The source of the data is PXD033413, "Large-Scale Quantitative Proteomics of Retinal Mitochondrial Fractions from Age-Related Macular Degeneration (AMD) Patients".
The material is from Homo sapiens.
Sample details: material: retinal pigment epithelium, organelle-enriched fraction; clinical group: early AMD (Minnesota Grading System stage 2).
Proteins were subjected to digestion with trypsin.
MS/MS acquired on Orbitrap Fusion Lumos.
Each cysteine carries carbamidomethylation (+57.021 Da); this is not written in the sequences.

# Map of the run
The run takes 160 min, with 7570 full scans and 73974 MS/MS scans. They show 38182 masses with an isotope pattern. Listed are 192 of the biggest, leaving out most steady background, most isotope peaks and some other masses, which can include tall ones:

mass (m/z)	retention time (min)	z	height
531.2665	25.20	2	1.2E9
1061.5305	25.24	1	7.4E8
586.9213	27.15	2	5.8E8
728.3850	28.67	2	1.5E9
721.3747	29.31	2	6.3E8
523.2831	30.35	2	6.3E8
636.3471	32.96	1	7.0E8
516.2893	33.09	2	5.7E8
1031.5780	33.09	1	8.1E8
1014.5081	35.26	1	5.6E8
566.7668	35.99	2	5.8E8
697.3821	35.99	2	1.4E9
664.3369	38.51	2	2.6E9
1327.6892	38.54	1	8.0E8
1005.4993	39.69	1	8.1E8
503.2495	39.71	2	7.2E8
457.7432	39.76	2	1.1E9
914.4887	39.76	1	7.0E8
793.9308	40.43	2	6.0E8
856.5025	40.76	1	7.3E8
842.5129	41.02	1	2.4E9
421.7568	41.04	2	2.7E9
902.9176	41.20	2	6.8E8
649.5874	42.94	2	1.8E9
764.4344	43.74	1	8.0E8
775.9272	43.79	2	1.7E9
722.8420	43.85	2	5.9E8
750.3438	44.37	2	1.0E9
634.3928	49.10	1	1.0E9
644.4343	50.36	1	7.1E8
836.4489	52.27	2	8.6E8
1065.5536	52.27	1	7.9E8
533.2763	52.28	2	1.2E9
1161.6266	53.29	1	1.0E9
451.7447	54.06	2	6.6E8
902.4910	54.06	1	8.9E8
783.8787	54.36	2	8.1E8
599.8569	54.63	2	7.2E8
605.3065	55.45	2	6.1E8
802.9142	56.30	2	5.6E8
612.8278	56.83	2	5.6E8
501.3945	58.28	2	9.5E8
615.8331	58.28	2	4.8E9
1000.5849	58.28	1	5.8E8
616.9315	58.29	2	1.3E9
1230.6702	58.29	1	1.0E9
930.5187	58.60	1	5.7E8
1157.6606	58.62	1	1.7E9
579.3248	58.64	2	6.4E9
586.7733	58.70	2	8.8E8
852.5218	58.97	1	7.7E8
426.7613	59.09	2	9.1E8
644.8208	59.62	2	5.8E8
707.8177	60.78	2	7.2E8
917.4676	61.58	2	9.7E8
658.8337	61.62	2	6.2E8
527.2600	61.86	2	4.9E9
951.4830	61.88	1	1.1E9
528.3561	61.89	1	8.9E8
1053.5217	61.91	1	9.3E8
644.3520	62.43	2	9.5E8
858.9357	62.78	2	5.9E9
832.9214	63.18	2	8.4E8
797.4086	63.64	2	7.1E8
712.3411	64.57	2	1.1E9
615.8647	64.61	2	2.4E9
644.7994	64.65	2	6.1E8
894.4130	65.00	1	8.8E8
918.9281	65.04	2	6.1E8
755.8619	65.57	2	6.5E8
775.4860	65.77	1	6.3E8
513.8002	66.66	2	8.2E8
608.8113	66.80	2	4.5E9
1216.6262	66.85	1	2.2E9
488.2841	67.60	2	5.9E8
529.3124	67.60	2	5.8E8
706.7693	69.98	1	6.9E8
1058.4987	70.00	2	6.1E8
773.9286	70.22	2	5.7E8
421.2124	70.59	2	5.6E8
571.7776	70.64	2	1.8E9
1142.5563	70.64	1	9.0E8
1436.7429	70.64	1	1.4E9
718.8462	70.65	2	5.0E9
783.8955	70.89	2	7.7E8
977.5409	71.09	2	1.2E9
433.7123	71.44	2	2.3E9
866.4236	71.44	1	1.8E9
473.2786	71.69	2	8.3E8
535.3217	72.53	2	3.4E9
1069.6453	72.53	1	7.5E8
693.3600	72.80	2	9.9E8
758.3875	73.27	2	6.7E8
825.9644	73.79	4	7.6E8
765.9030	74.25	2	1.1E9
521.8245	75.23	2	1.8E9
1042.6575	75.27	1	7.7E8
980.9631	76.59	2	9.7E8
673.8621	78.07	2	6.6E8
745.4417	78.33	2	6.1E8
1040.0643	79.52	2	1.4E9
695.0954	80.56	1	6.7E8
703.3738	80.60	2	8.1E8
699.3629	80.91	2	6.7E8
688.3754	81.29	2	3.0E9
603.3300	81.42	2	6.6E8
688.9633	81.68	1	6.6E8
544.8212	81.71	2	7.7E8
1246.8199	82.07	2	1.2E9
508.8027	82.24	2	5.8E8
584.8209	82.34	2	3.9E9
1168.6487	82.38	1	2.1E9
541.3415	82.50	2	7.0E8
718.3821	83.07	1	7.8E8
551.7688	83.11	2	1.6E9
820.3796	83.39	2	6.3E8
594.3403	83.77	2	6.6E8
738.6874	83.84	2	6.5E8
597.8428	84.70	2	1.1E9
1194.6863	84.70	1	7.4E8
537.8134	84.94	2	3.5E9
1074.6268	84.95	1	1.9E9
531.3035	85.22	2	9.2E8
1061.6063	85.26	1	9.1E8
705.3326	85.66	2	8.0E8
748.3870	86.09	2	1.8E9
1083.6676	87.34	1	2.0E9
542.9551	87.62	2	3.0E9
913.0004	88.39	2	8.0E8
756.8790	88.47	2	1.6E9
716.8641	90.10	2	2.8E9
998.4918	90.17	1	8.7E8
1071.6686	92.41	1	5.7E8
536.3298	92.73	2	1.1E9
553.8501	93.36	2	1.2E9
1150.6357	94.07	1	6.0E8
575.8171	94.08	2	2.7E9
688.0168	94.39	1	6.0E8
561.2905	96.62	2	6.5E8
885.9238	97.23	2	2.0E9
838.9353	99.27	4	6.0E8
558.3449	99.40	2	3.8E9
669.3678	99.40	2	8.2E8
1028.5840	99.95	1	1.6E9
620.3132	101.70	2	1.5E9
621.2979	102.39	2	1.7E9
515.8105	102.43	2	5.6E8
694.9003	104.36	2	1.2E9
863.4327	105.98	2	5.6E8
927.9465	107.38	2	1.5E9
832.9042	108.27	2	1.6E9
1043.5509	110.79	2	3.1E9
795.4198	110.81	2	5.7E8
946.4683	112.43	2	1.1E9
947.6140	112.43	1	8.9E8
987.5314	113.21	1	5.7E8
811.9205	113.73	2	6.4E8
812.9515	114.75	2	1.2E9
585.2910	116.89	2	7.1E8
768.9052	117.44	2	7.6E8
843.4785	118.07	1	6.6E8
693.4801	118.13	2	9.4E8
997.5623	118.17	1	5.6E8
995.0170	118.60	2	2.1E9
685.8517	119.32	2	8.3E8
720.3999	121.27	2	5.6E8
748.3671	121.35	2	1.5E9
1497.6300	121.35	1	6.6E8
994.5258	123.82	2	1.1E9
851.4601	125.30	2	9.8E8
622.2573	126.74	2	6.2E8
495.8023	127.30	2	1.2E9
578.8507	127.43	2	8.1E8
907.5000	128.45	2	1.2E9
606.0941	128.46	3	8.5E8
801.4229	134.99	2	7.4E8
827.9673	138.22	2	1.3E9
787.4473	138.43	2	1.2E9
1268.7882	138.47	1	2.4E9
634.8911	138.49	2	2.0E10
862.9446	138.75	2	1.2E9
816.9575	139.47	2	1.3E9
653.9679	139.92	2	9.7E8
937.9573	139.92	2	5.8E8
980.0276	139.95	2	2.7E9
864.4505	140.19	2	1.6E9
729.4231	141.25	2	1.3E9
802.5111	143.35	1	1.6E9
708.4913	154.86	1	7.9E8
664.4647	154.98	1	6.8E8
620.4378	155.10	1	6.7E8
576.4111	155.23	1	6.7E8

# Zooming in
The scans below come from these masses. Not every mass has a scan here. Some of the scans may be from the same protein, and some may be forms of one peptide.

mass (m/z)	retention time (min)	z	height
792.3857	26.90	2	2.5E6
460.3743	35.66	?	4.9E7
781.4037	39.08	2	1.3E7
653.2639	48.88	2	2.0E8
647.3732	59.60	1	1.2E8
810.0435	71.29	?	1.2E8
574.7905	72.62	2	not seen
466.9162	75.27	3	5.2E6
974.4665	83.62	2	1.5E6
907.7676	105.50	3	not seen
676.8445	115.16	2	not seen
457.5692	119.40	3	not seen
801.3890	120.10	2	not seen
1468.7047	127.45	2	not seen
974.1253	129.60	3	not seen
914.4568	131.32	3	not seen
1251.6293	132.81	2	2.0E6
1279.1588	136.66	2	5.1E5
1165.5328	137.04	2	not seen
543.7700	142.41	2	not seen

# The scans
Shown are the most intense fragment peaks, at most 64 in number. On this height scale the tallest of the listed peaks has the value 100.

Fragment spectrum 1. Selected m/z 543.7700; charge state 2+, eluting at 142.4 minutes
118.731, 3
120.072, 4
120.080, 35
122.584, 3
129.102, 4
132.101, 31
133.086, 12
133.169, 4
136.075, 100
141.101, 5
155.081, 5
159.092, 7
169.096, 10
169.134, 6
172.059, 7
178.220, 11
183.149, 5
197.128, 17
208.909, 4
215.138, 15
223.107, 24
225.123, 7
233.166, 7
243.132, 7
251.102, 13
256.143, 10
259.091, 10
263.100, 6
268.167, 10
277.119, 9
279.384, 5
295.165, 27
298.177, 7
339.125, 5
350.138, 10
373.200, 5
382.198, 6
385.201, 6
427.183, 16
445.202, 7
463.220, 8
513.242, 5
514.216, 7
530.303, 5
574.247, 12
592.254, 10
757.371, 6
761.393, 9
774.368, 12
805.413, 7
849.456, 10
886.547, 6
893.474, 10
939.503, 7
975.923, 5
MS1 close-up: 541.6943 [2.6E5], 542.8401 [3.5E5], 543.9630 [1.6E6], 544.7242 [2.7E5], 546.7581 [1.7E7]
ID: ELSDFISYL
Estimated confidence: 99%
Ions assigned: 120.080: immonium F, 132.101: y1, 136.075: immonium Y, 215.138: a2, 223.107: int SY-28, 225.123: b2-18, 243.132: b2, 251.102: int SY, 263.100: int DF, 295.165: y2, 382.198: y3, 427.183: b4-18, 445.202: b4, 463.220: int LSDF, 574.247: b5-18, 592.254: b5, 757.371: y6, 774.368: b7-18

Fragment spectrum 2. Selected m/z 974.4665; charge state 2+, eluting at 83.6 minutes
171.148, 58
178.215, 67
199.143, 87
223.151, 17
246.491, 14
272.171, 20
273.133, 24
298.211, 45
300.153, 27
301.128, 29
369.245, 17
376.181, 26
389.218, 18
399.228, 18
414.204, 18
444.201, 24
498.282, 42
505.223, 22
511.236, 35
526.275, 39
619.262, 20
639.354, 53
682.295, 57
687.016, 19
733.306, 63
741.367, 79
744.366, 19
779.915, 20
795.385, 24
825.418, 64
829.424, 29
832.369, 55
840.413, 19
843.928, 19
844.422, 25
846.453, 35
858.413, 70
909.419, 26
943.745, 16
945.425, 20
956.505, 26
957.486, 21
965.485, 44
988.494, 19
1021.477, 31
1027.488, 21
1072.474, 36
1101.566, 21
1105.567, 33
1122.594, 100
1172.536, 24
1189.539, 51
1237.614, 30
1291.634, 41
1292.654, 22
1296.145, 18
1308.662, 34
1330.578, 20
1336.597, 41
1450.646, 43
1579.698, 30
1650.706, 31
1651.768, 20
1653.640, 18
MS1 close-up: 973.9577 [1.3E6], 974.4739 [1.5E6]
ID: VVVAENFDEIVNNENKD
Estimated confidence: 99%
Ions assigned: 171.148: a2, 199.143: b2, 298.211: b3, 300.153: int VAE, 369.245: b4, 376.181: y3, 505.223: y4, 619.262: y5, 733.306: y6, 832.369: y7, 1189.539: y10, 1336.597: y11, 1450.646: y12, 1579.698: y13, 1650.706: y14

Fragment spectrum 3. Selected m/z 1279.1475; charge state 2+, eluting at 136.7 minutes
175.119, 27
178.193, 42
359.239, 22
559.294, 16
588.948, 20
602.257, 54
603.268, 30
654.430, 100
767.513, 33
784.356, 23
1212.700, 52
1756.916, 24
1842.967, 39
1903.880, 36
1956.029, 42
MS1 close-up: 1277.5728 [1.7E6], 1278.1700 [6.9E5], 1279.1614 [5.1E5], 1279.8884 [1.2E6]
ID: TFSHELSD(-h2o)FGLESTAGEIPVVAIR
Estimated confidence: 25%
Also possible: TFSHELS(-h2o)DFGLESTAGEIPVVAIR 10%; none of these 65%
Localization is not certain.
Ions assigned for the first candidate: 175.119: y1, 359.239: y3, 602.257: b5, 654.430: y6, 767.513: y7, 784.356: b7-18, 1212.700: y12, 1842.967: y18, 1903.880: b18, 1956.029: y19

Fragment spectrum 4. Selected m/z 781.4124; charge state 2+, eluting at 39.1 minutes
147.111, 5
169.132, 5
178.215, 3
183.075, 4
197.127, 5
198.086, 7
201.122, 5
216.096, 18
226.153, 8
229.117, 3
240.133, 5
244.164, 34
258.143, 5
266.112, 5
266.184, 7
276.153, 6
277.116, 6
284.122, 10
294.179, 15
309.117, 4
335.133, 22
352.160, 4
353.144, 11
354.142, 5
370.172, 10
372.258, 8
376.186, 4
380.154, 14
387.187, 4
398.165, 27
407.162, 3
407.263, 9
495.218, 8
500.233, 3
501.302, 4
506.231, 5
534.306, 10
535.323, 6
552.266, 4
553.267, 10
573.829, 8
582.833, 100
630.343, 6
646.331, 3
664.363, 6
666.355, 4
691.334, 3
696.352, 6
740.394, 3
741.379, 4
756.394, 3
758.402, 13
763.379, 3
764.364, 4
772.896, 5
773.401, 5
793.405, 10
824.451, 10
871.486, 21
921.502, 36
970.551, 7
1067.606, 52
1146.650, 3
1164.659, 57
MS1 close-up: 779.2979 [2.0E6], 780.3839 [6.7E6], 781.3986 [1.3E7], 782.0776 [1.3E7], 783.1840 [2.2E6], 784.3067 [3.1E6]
ID: (pyro)-EATNPPVIQEEKPK
Estimated confidence: 70%
Also possible: none of these 30%
Ions assigned: 147.111: y1, 169.132: int PV-28, 183.075: b2, 197.127: int PV, 198.086: int TN-18, 216.096: int TN, 226.153: y2-18, 240.133: int EK-18, 244.164: y2, 258.143: int EK, 266.112: b3-18, 284.122: b3, 294.179: int PPV, 370.172: a4, 372.258: y3, 380.154: b4-18, 387.187: int EEK, 398.165: b4, 407.263: int PPVI, 495.218: b5, 500.233: int IQEE, 501.302: y4, 534.306: y9(2+), 535.323: int PPVIQ, 573.829: y10-18(2+), 582.833: y10(2+), 630.343: y5, 664.363: int PPVIQE, 691.334: b7, 696.352: int PVIQEE, 740.394: y6-18, 741.379: y6-17, 758.402: y6, 772.896: parent-17(2+), 773.401: parent-17(2+) M+1, 871.486: y7, 970.551: y8, 1067.606: y9, 1146.650: y10-18, 1164.659: y10

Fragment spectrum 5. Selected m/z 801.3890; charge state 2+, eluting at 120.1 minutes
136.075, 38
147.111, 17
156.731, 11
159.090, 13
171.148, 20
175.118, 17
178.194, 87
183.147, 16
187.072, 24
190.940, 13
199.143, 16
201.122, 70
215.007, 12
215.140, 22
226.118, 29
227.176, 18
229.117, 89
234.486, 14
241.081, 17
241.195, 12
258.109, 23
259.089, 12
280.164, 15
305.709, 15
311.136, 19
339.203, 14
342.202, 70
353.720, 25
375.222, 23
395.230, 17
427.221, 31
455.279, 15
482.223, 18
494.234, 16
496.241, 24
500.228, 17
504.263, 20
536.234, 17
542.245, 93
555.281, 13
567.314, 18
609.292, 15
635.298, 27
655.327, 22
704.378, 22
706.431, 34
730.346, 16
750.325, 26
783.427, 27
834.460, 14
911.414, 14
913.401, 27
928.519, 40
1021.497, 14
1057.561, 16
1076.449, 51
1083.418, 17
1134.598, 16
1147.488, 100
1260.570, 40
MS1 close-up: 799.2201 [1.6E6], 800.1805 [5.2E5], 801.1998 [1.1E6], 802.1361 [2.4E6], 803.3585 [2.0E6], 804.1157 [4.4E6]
ID: DLLIAYYDVD(-h2o)YEK
Estimated confidence: 75%
Also possible: DLLIAYYDVDYE(-h2o)K 10%
Localization is not certain.
Ions assigned for the first candidate: 136.075: immonium Y, 147.111: y1, 201.122: a2, 229.117: b2, 342.202: b3, 455.279: b4, 536.234: y4, 635.298: y5, 750.325: y6, 913.401: y7, 1076.449: y8, 1147.488: y9, 1260.570: y10

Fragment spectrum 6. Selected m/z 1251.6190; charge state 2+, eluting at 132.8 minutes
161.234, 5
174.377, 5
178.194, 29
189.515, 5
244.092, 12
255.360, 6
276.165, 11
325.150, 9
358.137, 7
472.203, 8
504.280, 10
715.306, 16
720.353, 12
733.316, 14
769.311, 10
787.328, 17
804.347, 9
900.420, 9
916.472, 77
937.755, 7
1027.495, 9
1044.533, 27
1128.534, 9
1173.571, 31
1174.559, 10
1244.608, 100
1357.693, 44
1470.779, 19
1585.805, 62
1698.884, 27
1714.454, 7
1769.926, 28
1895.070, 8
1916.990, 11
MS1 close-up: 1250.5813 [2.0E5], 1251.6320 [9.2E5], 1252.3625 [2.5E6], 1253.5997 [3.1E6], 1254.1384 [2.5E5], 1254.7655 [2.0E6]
ID: EVNENFAIDLIAEQPVSEVETR
Estimated confidence: 99%
Ions assigned: 244.092: int NE, 276.165: y2, 325.150: b3-18, 358.137: int NEN, 472.203: b4, 504.280: y4, 715.306: b6-18, 720.353: y6, 733.316: b6, 787.328: b7-17, 804.347: b7, 900.420: b8-17, 916.472: y8, 1027.495: y9-17, 1044.533: y9, 1173.571: y10, 1244.608: y11, 1357.693: y12, 1470.779: y13, 1585.805: y14, 1698.884: y15, 1769.926: y16, 1916.990: y17

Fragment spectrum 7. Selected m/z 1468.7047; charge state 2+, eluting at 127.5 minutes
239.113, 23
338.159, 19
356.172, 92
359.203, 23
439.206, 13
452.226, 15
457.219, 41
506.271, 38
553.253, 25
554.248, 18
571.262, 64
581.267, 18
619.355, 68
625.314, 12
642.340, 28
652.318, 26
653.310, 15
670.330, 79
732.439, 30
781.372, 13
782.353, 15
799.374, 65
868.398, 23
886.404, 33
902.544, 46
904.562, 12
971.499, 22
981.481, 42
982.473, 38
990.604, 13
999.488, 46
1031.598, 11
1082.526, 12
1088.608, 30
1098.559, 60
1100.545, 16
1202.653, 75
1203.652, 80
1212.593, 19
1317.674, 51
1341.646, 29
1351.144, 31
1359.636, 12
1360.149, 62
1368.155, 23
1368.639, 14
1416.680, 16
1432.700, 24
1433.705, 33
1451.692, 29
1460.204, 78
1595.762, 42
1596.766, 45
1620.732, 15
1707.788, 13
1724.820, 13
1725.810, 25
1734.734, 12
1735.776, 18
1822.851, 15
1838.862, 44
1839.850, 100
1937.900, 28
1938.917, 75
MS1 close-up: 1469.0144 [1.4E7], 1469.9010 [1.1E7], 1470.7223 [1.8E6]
ID: FAHTNVESLVNEYDDNGEGIILFRPS
Estimated confidence: 99%
Ions assigned: 239.113: int HT, 338.159: b3-18, 356.172: b3, 359.203: y3, 439.206: b4-18, 452.226: int HTNV, 457.219: b4, 506.271: y4, 553.253: b5-18, 571.262: b5, 619.355: y5, 652.318: b6-18, 653.310: b6-17, 670.330: b6, 732.439: y6, 781.372: b7-18, 782.353: b7-17, 799.374: b7, 868.398: b8-18, 886.404: b8, 902.544: y8, 971.499: a9, 981.481: b9-18, 982.473: b9-17, 999.488: b9, 1031.598: y9, 1088.608: y10, 1098.559: b10, 1202.653: y11, 1203.652: y11 M+1, 1212.593: b11, 1317.674: y12, 1341.646: b12, 1351.144: y24-17(2+), 1359.636: y24(2+), 1432.700: y13, 1433.705: y13 M+1, 1460.204: parent-17(2+), 1595.762: y14, 1596.766: y14 M+1, 1707.788: y15-17, 1724.820: y15, 1725.810: y15 M+1, 1838.862: y16, 1937.900: y17

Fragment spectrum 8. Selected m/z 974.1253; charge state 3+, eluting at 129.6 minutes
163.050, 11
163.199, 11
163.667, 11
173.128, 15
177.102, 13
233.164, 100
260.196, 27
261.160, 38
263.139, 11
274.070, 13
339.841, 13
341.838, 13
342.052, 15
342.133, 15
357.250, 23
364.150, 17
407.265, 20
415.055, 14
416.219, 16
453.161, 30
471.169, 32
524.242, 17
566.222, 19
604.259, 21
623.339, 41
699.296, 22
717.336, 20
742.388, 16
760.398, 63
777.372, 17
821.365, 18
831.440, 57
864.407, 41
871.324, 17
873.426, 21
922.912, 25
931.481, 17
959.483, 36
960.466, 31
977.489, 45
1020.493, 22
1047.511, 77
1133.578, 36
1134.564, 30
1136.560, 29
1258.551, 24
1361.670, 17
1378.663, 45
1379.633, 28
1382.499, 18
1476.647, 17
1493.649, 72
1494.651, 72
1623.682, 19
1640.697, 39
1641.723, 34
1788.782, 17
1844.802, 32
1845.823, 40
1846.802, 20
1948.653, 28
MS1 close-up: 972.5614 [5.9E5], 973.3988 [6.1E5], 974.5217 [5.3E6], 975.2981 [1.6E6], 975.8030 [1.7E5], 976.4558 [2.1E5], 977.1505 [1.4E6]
ID: FISDKDASIVGFFD(-h2o)DSFSEAHSEFLK
Estimated confidence: 40%
Also possible: FISDKDASIVGFFDD(-h2o)SFSEAHSEFLK 40%; FISDKDASIVGFFDDS(-h2o)FSEAHSEFLK 10%
Localization is not certain.
Ions assigned for the first candidate: 233.164: a2, 260.196: y2, 261.160: b2, 364.150: int FSE, 407.265: y3, 416.219: y7(2+), 623.339: y5, 742.388: y6-18, 760.398: y6, 777.372: b7, 831.440: y7, 864.407: b8, 922.912: y16(2+), 959.483: b9-18, 960.466: y8, 977.489: b9, 1047.511: y9, 1133.578: b11, 1476.647: y13-17, 1493.649: y13, 1494.651: y13 M+1, 1623.682: y14-17, 1640.697: y14, 1844.802: y16

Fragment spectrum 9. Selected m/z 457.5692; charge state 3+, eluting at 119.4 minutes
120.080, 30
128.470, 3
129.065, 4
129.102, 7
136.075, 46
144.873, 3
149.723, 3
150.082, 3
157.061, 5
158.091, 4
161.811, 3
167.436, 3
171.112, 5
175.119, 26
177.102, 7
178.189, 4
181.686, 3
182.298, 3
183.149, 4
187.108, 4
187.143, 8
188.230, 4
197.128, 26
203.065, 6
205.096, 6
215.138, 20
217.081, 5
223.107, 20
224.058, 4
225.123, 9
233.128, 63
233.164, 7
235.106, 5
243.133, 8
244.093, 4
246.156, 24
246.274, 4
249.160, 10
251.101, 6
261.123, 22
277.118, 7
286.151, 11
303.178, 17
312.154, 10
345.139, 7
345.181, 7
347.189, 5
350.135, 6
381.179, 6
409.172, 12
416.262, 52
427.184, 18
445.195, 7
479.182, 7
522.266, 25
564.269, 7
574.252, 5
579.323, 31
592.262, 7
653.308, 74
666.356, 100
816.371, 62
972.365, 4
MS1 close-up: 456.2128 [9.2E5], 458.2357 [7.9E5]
Relative to scan 1, the neutral mass is about 284.16 Da heavier. Recurring here: that scan's b2, b4 and b5. Moved by the same mass: scan 1's y1 to 416.262 (y3 here), y2 to 579.323 (y4 here), y3 to 666.356 (y5 here).
ID: ELSDFISYLQR
Estimated confidence: 99%
Ions assigned: 120.080: immonium F, 136.075: immonium Y, 158.091: y1-17, 175.119: y1, 203.065: int SD, 215.138: a2, 223.107: int SY-28, 225.123: b2-18, 243.133: b2, 251.101: int SY, 286.151: y2-17, 303.178: y2, 312.154: b3-18, 350.135: int SDF, 416.262: y3, 427.184: b4-18, 445.195: b4, 564.269: a5, 574.252: b5-18, 579.323: y4, 592.262: b5, 666.356: y5

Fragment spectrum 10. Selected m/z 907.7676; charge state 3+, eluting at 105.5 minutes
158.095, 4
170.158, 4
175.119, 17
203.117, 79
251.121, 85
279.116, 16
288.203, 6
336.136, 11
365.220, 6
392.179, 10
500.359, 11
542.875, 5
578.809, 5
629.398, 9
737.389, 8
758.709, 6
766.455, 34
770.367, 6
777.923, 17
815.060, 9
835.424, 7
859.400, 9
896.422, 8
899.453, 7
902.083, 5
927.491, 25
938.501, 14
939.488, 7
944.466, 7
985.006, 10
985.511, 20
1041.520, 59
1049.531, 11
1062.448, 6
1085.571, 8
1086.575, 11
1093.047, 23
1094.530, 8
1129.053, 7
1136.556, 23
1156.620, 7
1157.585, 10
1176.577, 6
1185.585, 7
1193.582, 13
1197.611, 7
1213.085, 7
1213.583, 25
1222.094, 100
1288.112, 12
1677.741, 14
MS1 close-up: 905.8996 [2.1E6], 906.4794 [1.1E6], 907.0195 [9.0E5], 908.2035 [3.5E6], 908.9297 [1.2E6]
ID: FMGNSSEDALDRELAFGDHELVIR
Estimated confidence: 99%
Ions assigned: 158.095: y1-17, 175.119: y1, 251.121: a2, 279.116: b2, 288.203: y2, 336.136: b3, 500.359: y4, 578.809: y10(2+), 629.398: y5, 766.455: y6, 777.923: y13(2+), 815.060: y22(3+), 835.424: y14(2+), 902.083: parent-17(3+), 927.491: y16(2+), 938.501: y8, 985.006: y17(2+), 985.511: y17(2+) M+1, 1049.531: y18(2+), 1085.571: y9, 1093.047: y19(2+), 1136.556: y20(2+), 1156.620: y10, 1193.582: y21(2+), 1213.085: y22-18(2+), 1213.583: y22-17(2+), 1222.094: y22(2+)

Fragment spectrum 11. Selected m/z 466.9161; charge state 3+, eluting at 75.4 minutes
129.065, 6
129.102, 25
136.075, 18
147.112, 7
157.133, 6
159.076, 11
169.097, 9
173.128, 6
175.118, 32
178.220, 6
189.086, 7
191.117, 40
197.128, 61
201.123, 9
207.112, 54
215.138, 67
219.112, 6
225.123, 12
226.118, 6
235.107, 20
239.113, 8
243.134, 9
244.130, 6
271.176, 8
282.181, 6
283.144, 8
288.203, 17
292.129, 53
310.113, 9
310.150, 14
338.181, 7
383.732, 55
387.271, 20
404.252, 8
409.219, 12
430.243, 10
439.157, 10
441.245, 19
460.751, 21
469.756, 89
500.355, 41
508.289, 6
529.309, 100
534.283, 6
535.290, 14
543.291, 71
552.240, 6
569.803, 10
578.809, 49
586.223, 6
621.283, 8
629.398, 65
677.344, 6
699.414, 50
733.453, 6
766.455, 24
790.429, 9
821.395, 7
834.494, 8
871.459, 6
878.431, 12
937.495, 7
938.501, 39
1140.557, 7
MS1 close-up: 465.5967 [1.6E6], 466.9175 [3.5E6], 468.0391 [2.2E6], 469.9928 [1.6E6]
Against scan 10, this peptide measures about 1322.55 Da lighter. Recurring here: scan 10's y1, y2, y4, y5, y6, y8 and y10(2+).
ID: ELAFGDHELVIR
Estimated confidence: 99%
Ions assigned: 175.118: y1, 191.117: int AF-28, 215.138: a2, 219.112: int AF, 225.123: b2-18, 243.134: b2, 271.176: y2-17, 288.203: y2, 310.113: int GDH, 383.732: y6(2+), 387.271: y3, 439.157: int GDHE, 441.245: y7(2+), 460.751: y8-18(2+), 469.756: y8(2+), 500.355: y4, 534.283: y9-18(2+), 543.291: y9(2+), 569.803: y10-18(2+), 578.809: y10(2+), 629.398: y5, 766.455: y6, 938.501: y8

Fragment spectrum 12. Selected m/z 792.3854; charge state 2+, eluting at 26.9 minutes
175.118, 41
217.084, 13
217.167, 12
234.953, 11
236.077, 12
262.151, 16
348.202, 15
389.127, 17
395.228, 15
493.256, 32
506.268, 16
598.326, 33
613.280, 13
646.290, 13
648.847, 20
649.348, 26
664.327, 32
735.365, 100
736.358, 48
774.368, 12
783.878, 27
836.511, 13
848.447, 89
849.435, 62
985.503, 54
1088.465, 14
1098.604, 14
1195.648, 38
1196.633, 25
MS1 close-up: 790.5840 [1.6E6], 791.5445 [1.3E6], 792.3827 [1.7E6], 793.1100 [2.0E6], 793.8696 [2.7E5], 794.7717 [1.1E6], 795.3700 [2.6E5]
ID: GDDTPLHLAASHGHR
Estimated confidence: 99%
Ions assigned: 175.118: y1, 348.202: int PLH, 389.127: b4, 493.256: y9(2+), 506.268: y4, 598.326: y11(2+), 648.847: y12(2+), 649.348: y12(2+) M+1, 664.327: y6, 735.365: y7, 783.878: parent-17(2+), 848.447: y8, 985.503: y9, 1098.604: y10, 1195.648: y11

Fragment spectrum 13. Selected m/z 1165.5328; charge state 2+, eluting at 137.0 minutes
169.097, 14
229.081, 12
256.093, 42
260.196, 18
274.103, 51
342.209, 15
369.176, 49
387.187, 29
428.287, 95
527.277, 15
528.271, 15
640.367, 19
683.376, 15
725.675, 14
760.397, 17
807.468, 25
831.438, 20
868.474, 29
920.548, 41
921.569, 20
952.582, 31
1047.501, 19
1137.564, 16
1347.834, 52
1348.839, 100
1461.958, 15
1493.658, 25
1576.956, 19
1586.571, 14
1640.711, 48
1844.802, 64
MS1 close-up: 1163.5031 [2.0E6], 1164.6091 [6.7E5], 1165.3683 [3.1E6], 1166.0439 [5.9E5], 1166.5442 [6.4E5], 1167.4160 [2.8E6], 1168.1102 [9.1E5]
ID: DASIVGFFD(-h2o)DSFSEAHSEFLK
Estimated confidence: 15%
Also possible: DASIVGFFDD(-h2o)SFSEAHSEFLK 15%; none of these 70%
Localization is not certain.
Ions assigned for the first candidate: 256.093: b3-18, 260.196: y2, 274.103: b3, 369.176: b4-18, 387.187: b4, 760.397: y6, 831.438: y7, 1047.501: y9, 1493.658: y13, 1640.711: y14, 1844.802: y16

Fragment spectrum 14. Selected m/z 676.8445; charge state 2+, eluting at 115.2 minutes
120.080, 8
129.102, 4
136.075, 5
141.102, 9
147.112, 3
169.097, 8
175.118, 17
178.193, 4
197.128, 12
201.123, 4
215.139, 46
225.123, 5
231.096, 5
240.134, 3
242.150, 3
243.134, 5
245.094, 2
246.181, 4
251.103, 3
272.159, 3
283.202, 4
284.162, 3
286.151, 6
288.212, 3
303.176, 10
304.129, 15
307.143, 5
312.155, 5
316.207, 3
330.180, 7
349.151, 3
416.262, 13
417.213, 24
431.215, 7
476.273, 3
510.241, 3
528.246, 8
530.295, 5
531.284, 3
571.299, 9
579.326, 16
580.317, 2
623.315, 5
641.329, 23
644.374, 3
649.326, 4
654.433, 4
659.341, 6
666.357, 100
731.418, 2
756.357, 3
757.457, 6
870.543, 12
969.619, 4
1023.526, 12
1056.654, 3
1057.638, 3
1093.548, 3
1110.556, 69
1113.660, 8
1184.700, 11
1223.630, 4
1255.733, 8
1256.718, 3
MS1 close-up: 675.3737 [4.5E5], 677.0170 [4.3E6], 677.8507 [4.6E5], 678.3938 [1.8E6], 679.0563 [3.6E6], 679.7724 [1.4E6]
Against scan 9, the neutral mass is about 18.01 Da lighter. Shared peaks include that scan's b2, y1, y2, y3, y4 and y5.
ID: ELSD(-h2o)FISYLQR
Estimated confidence: 85%
Also possible: none of these 15%
Ions assigned: 120.080: immonium F, 136.075: immonium Y, 175.118: y1, 201.123: int LS, 215.139: a2, 225.123: b2-18, 242.150: int LQ, 243.134: b2, 245.094: int D(-h2o)F, 251.103: int SY, 286.151: y2-17, 303.176: y2, 312.155: b3-18, 416.262: y3, 579.326: y4, 649.326: y5-17, 666.357: y5, 756.357: b7-18, 1023.526: y8, 1110.556: y9, 1223.630: y10

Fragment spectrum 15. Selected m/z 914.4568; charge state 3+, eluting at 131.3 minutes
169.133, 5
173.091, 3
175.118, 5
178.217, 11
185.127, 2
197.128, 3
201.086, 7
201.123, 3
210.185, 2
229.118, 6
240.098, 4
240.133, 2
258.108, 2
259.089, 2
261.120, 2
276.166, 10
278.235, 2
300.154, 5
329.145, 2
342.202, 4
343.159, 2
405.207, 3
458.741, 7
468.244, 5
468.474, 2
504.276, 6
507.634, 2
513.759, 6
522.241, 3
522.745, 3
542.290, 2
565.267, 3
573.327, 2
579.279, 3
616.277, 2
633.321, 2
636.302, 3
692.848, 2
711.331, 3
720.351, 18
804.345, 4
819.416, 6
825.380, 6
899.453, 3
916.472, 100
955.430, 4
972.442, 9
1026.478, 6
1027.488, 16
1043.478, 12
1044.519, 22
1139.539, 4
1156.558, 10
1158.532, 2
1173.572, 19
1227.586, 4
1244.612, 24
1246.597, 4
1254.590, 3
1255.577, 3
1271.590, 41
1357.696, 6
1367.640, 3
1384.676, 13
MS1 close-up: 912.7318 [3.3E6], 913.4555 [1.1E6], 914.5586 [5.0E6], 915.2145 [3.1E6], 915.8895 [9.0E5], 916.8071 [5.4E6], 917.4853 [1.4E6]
Relative to scan 6, this peptide measures about 239.13 Da heavier. Shared peaks include that scan's y2, y4, y6, y8, y9, y10, y11 and y12. Moved by the same mass: scan 6's b4 to 711.331 (b6 here), b6 to 972.442 (b8 here), b7 to 1043.478 (b9 here).
ID: (pyro)-QKEVNENFAIDLIAEQPVSEVETR
Estimated confidence: 99%
Ions assigned: 169.133: int PV-28, 173.091: int AE-28, 175.118: y1, 185.127: int AI, 197.128: int PV, 201.086: int AE, 201.123: int EV-28, 229.118: int EV, 240.098: int EQ-18, 240.133: b2, 258.108: int EQ, 276.166: y2, 300.154: int AID, 329.145: int AEQ, 342.202: int IDL, 343.159: int EVN, 405.207: y3, 458.741: y8(2+), 468.244: b4, 504.276: y4, 513.759: y9-18(2+), 522.241: b9(2+), 522.745: b9(2+) M+1, 565.267: b5-17, 633.321: y5, 636.302: b11(2+), 692.848: b12(2+), 711.331: b6, 720.351: y6, 819.416: y7, 825.380: b7, 899.453: y8-17, 916.472: y8, 972.442: b8, 1043.478: b9, 1044.519: y9, 1139.539: b10-17, 1156.558: b10, 1173.572: y10, 1227.586: y11-17, 1244.612: y11, 1271.590: b11, 1357.696: y12, 1367.640: b12-17, 1384.676: b12

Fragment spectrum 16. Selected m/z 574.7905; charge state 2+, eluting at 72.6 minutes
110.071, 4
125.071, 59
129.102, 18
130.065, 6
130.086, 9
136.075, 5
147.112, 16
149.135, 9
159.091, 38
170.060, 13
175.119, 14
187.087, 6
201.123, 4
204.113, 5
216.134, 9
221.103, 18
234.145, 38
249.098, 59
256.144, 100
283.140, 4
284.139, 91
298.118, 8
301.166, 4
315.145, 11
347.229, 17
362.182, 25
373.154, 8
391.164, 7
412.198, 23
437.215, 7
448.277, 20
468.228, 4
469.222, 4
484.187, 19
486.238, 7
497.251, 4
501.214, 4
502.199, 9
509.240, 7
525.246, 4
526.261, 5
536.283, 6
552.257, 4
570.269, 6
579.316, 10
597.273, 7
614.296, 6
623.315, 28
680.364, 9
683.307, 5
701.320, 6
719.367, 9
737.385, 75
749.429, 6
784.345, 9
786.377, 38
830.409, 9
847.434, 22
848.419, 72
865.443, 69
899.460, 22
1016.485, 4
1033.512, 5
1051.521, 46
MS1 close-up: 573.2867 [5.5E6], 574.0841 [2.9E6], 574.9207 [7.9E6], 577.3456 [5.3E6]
ID: PWQGTMTLSK
Estimated confidence: 99%
Ions assigned: 129.102: y1-18, 130.086: y1-17, 147.112: y1, 159.091: immonium W, 201.123: int LS, 216.134: y2-18, 234.145: y2, 256.144: a2, 284.139: b2, 315.145: int WQ, 347.229: y3, 391.164: int GTMT, 412.198: b3, 448.277: y4, 469.222: b4, 526.261: y9(2+), 552.257: b5-18, 570.269: b5, 579.316: y5, 680.364: y6, 737.385: y7, 784.345: b7-18, 847.434: y8-18, 848.419: y8-17, 865.443: y8, 1033.512: y9-18, 1051.521: y9

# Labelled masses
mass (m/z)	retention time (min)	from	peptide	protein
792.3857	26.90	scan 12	GDDTPLHLAASHGHR	ILK
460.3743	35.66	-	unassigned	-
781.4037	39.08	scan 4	(pyro)-EATNPPVIQEEKPK (uncertain)	PDIA3, if the peptide is right
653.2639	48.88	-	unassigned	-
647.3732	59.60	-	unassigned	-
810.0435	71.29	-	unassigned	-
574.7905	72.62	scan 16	PWQGTMTLSK	CST3
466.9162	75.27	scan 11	ELAFGDHELVIR	SLC9A6
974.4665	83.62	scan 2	VVVAENFDEIVNNENKD	PDIA3
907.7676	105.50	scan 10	FMGNSSEDALDRELAFGDHELVIR	SLC9A6
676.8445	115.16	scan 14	ELSD(-h2o)FISYLQR	PDIA3
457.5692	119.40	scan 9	ELSDFISYLQR	PDIA3
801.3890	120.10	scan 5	DLLIAYYDVD(-h2o)YEK (site uncertain)	PDIA3
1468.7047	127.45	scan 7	FAHTNVESLVNEYDDNGEGIILFRPS	PDIA3
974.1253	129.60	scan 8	FISDKDASIVGFFD(-h2o)DSFSEAHSEFLK (site uncertain)	PDIA3
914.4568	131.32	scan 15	(pyro)-QKEVNENFAIDLIAEQPVSEVETR	NDUFS6
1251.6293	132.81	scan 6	EVNENFAIDLIAEQPVSEVETR	NDUFS6
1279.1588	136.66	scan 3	TFSHELSD(-h2o)FGLESTAGEIPVVAIR (only a guess)	PDIA3, if the peptide is right
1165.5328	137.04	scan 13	DASIVGFFD(-h2o)DSFSEAHSEFLK (only a guess)	PDIA3, if the peptide is right
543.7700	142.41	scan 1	ELSDFISYL	PDIA3

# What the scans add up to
- Scans 1, 2, 5, 7, 8, 9 and 14: 6 peptides of Protein disulfide-isomerase A3 (PDIA3, P30101). These scans cover residues 148-173, 184-209, 259-271, 380-396 and 472-482 of its 505 residues. Scans 3, 4 and 13 may belong here too.
- Scans 6 and 15: 2 peptides of NADH dehydrogenase [ubiquinone] iron-sulfur protein 6, mitochondrial (NDUFS6, O75380). These scans cover residues 60-83 of its 124 residues.
- Scans 10 and 11: 2 peptides of Sodium/hydrogen exchanger 6 (SLC9A6, Q92581). These scans cover residues 652-675 of its 701 residues.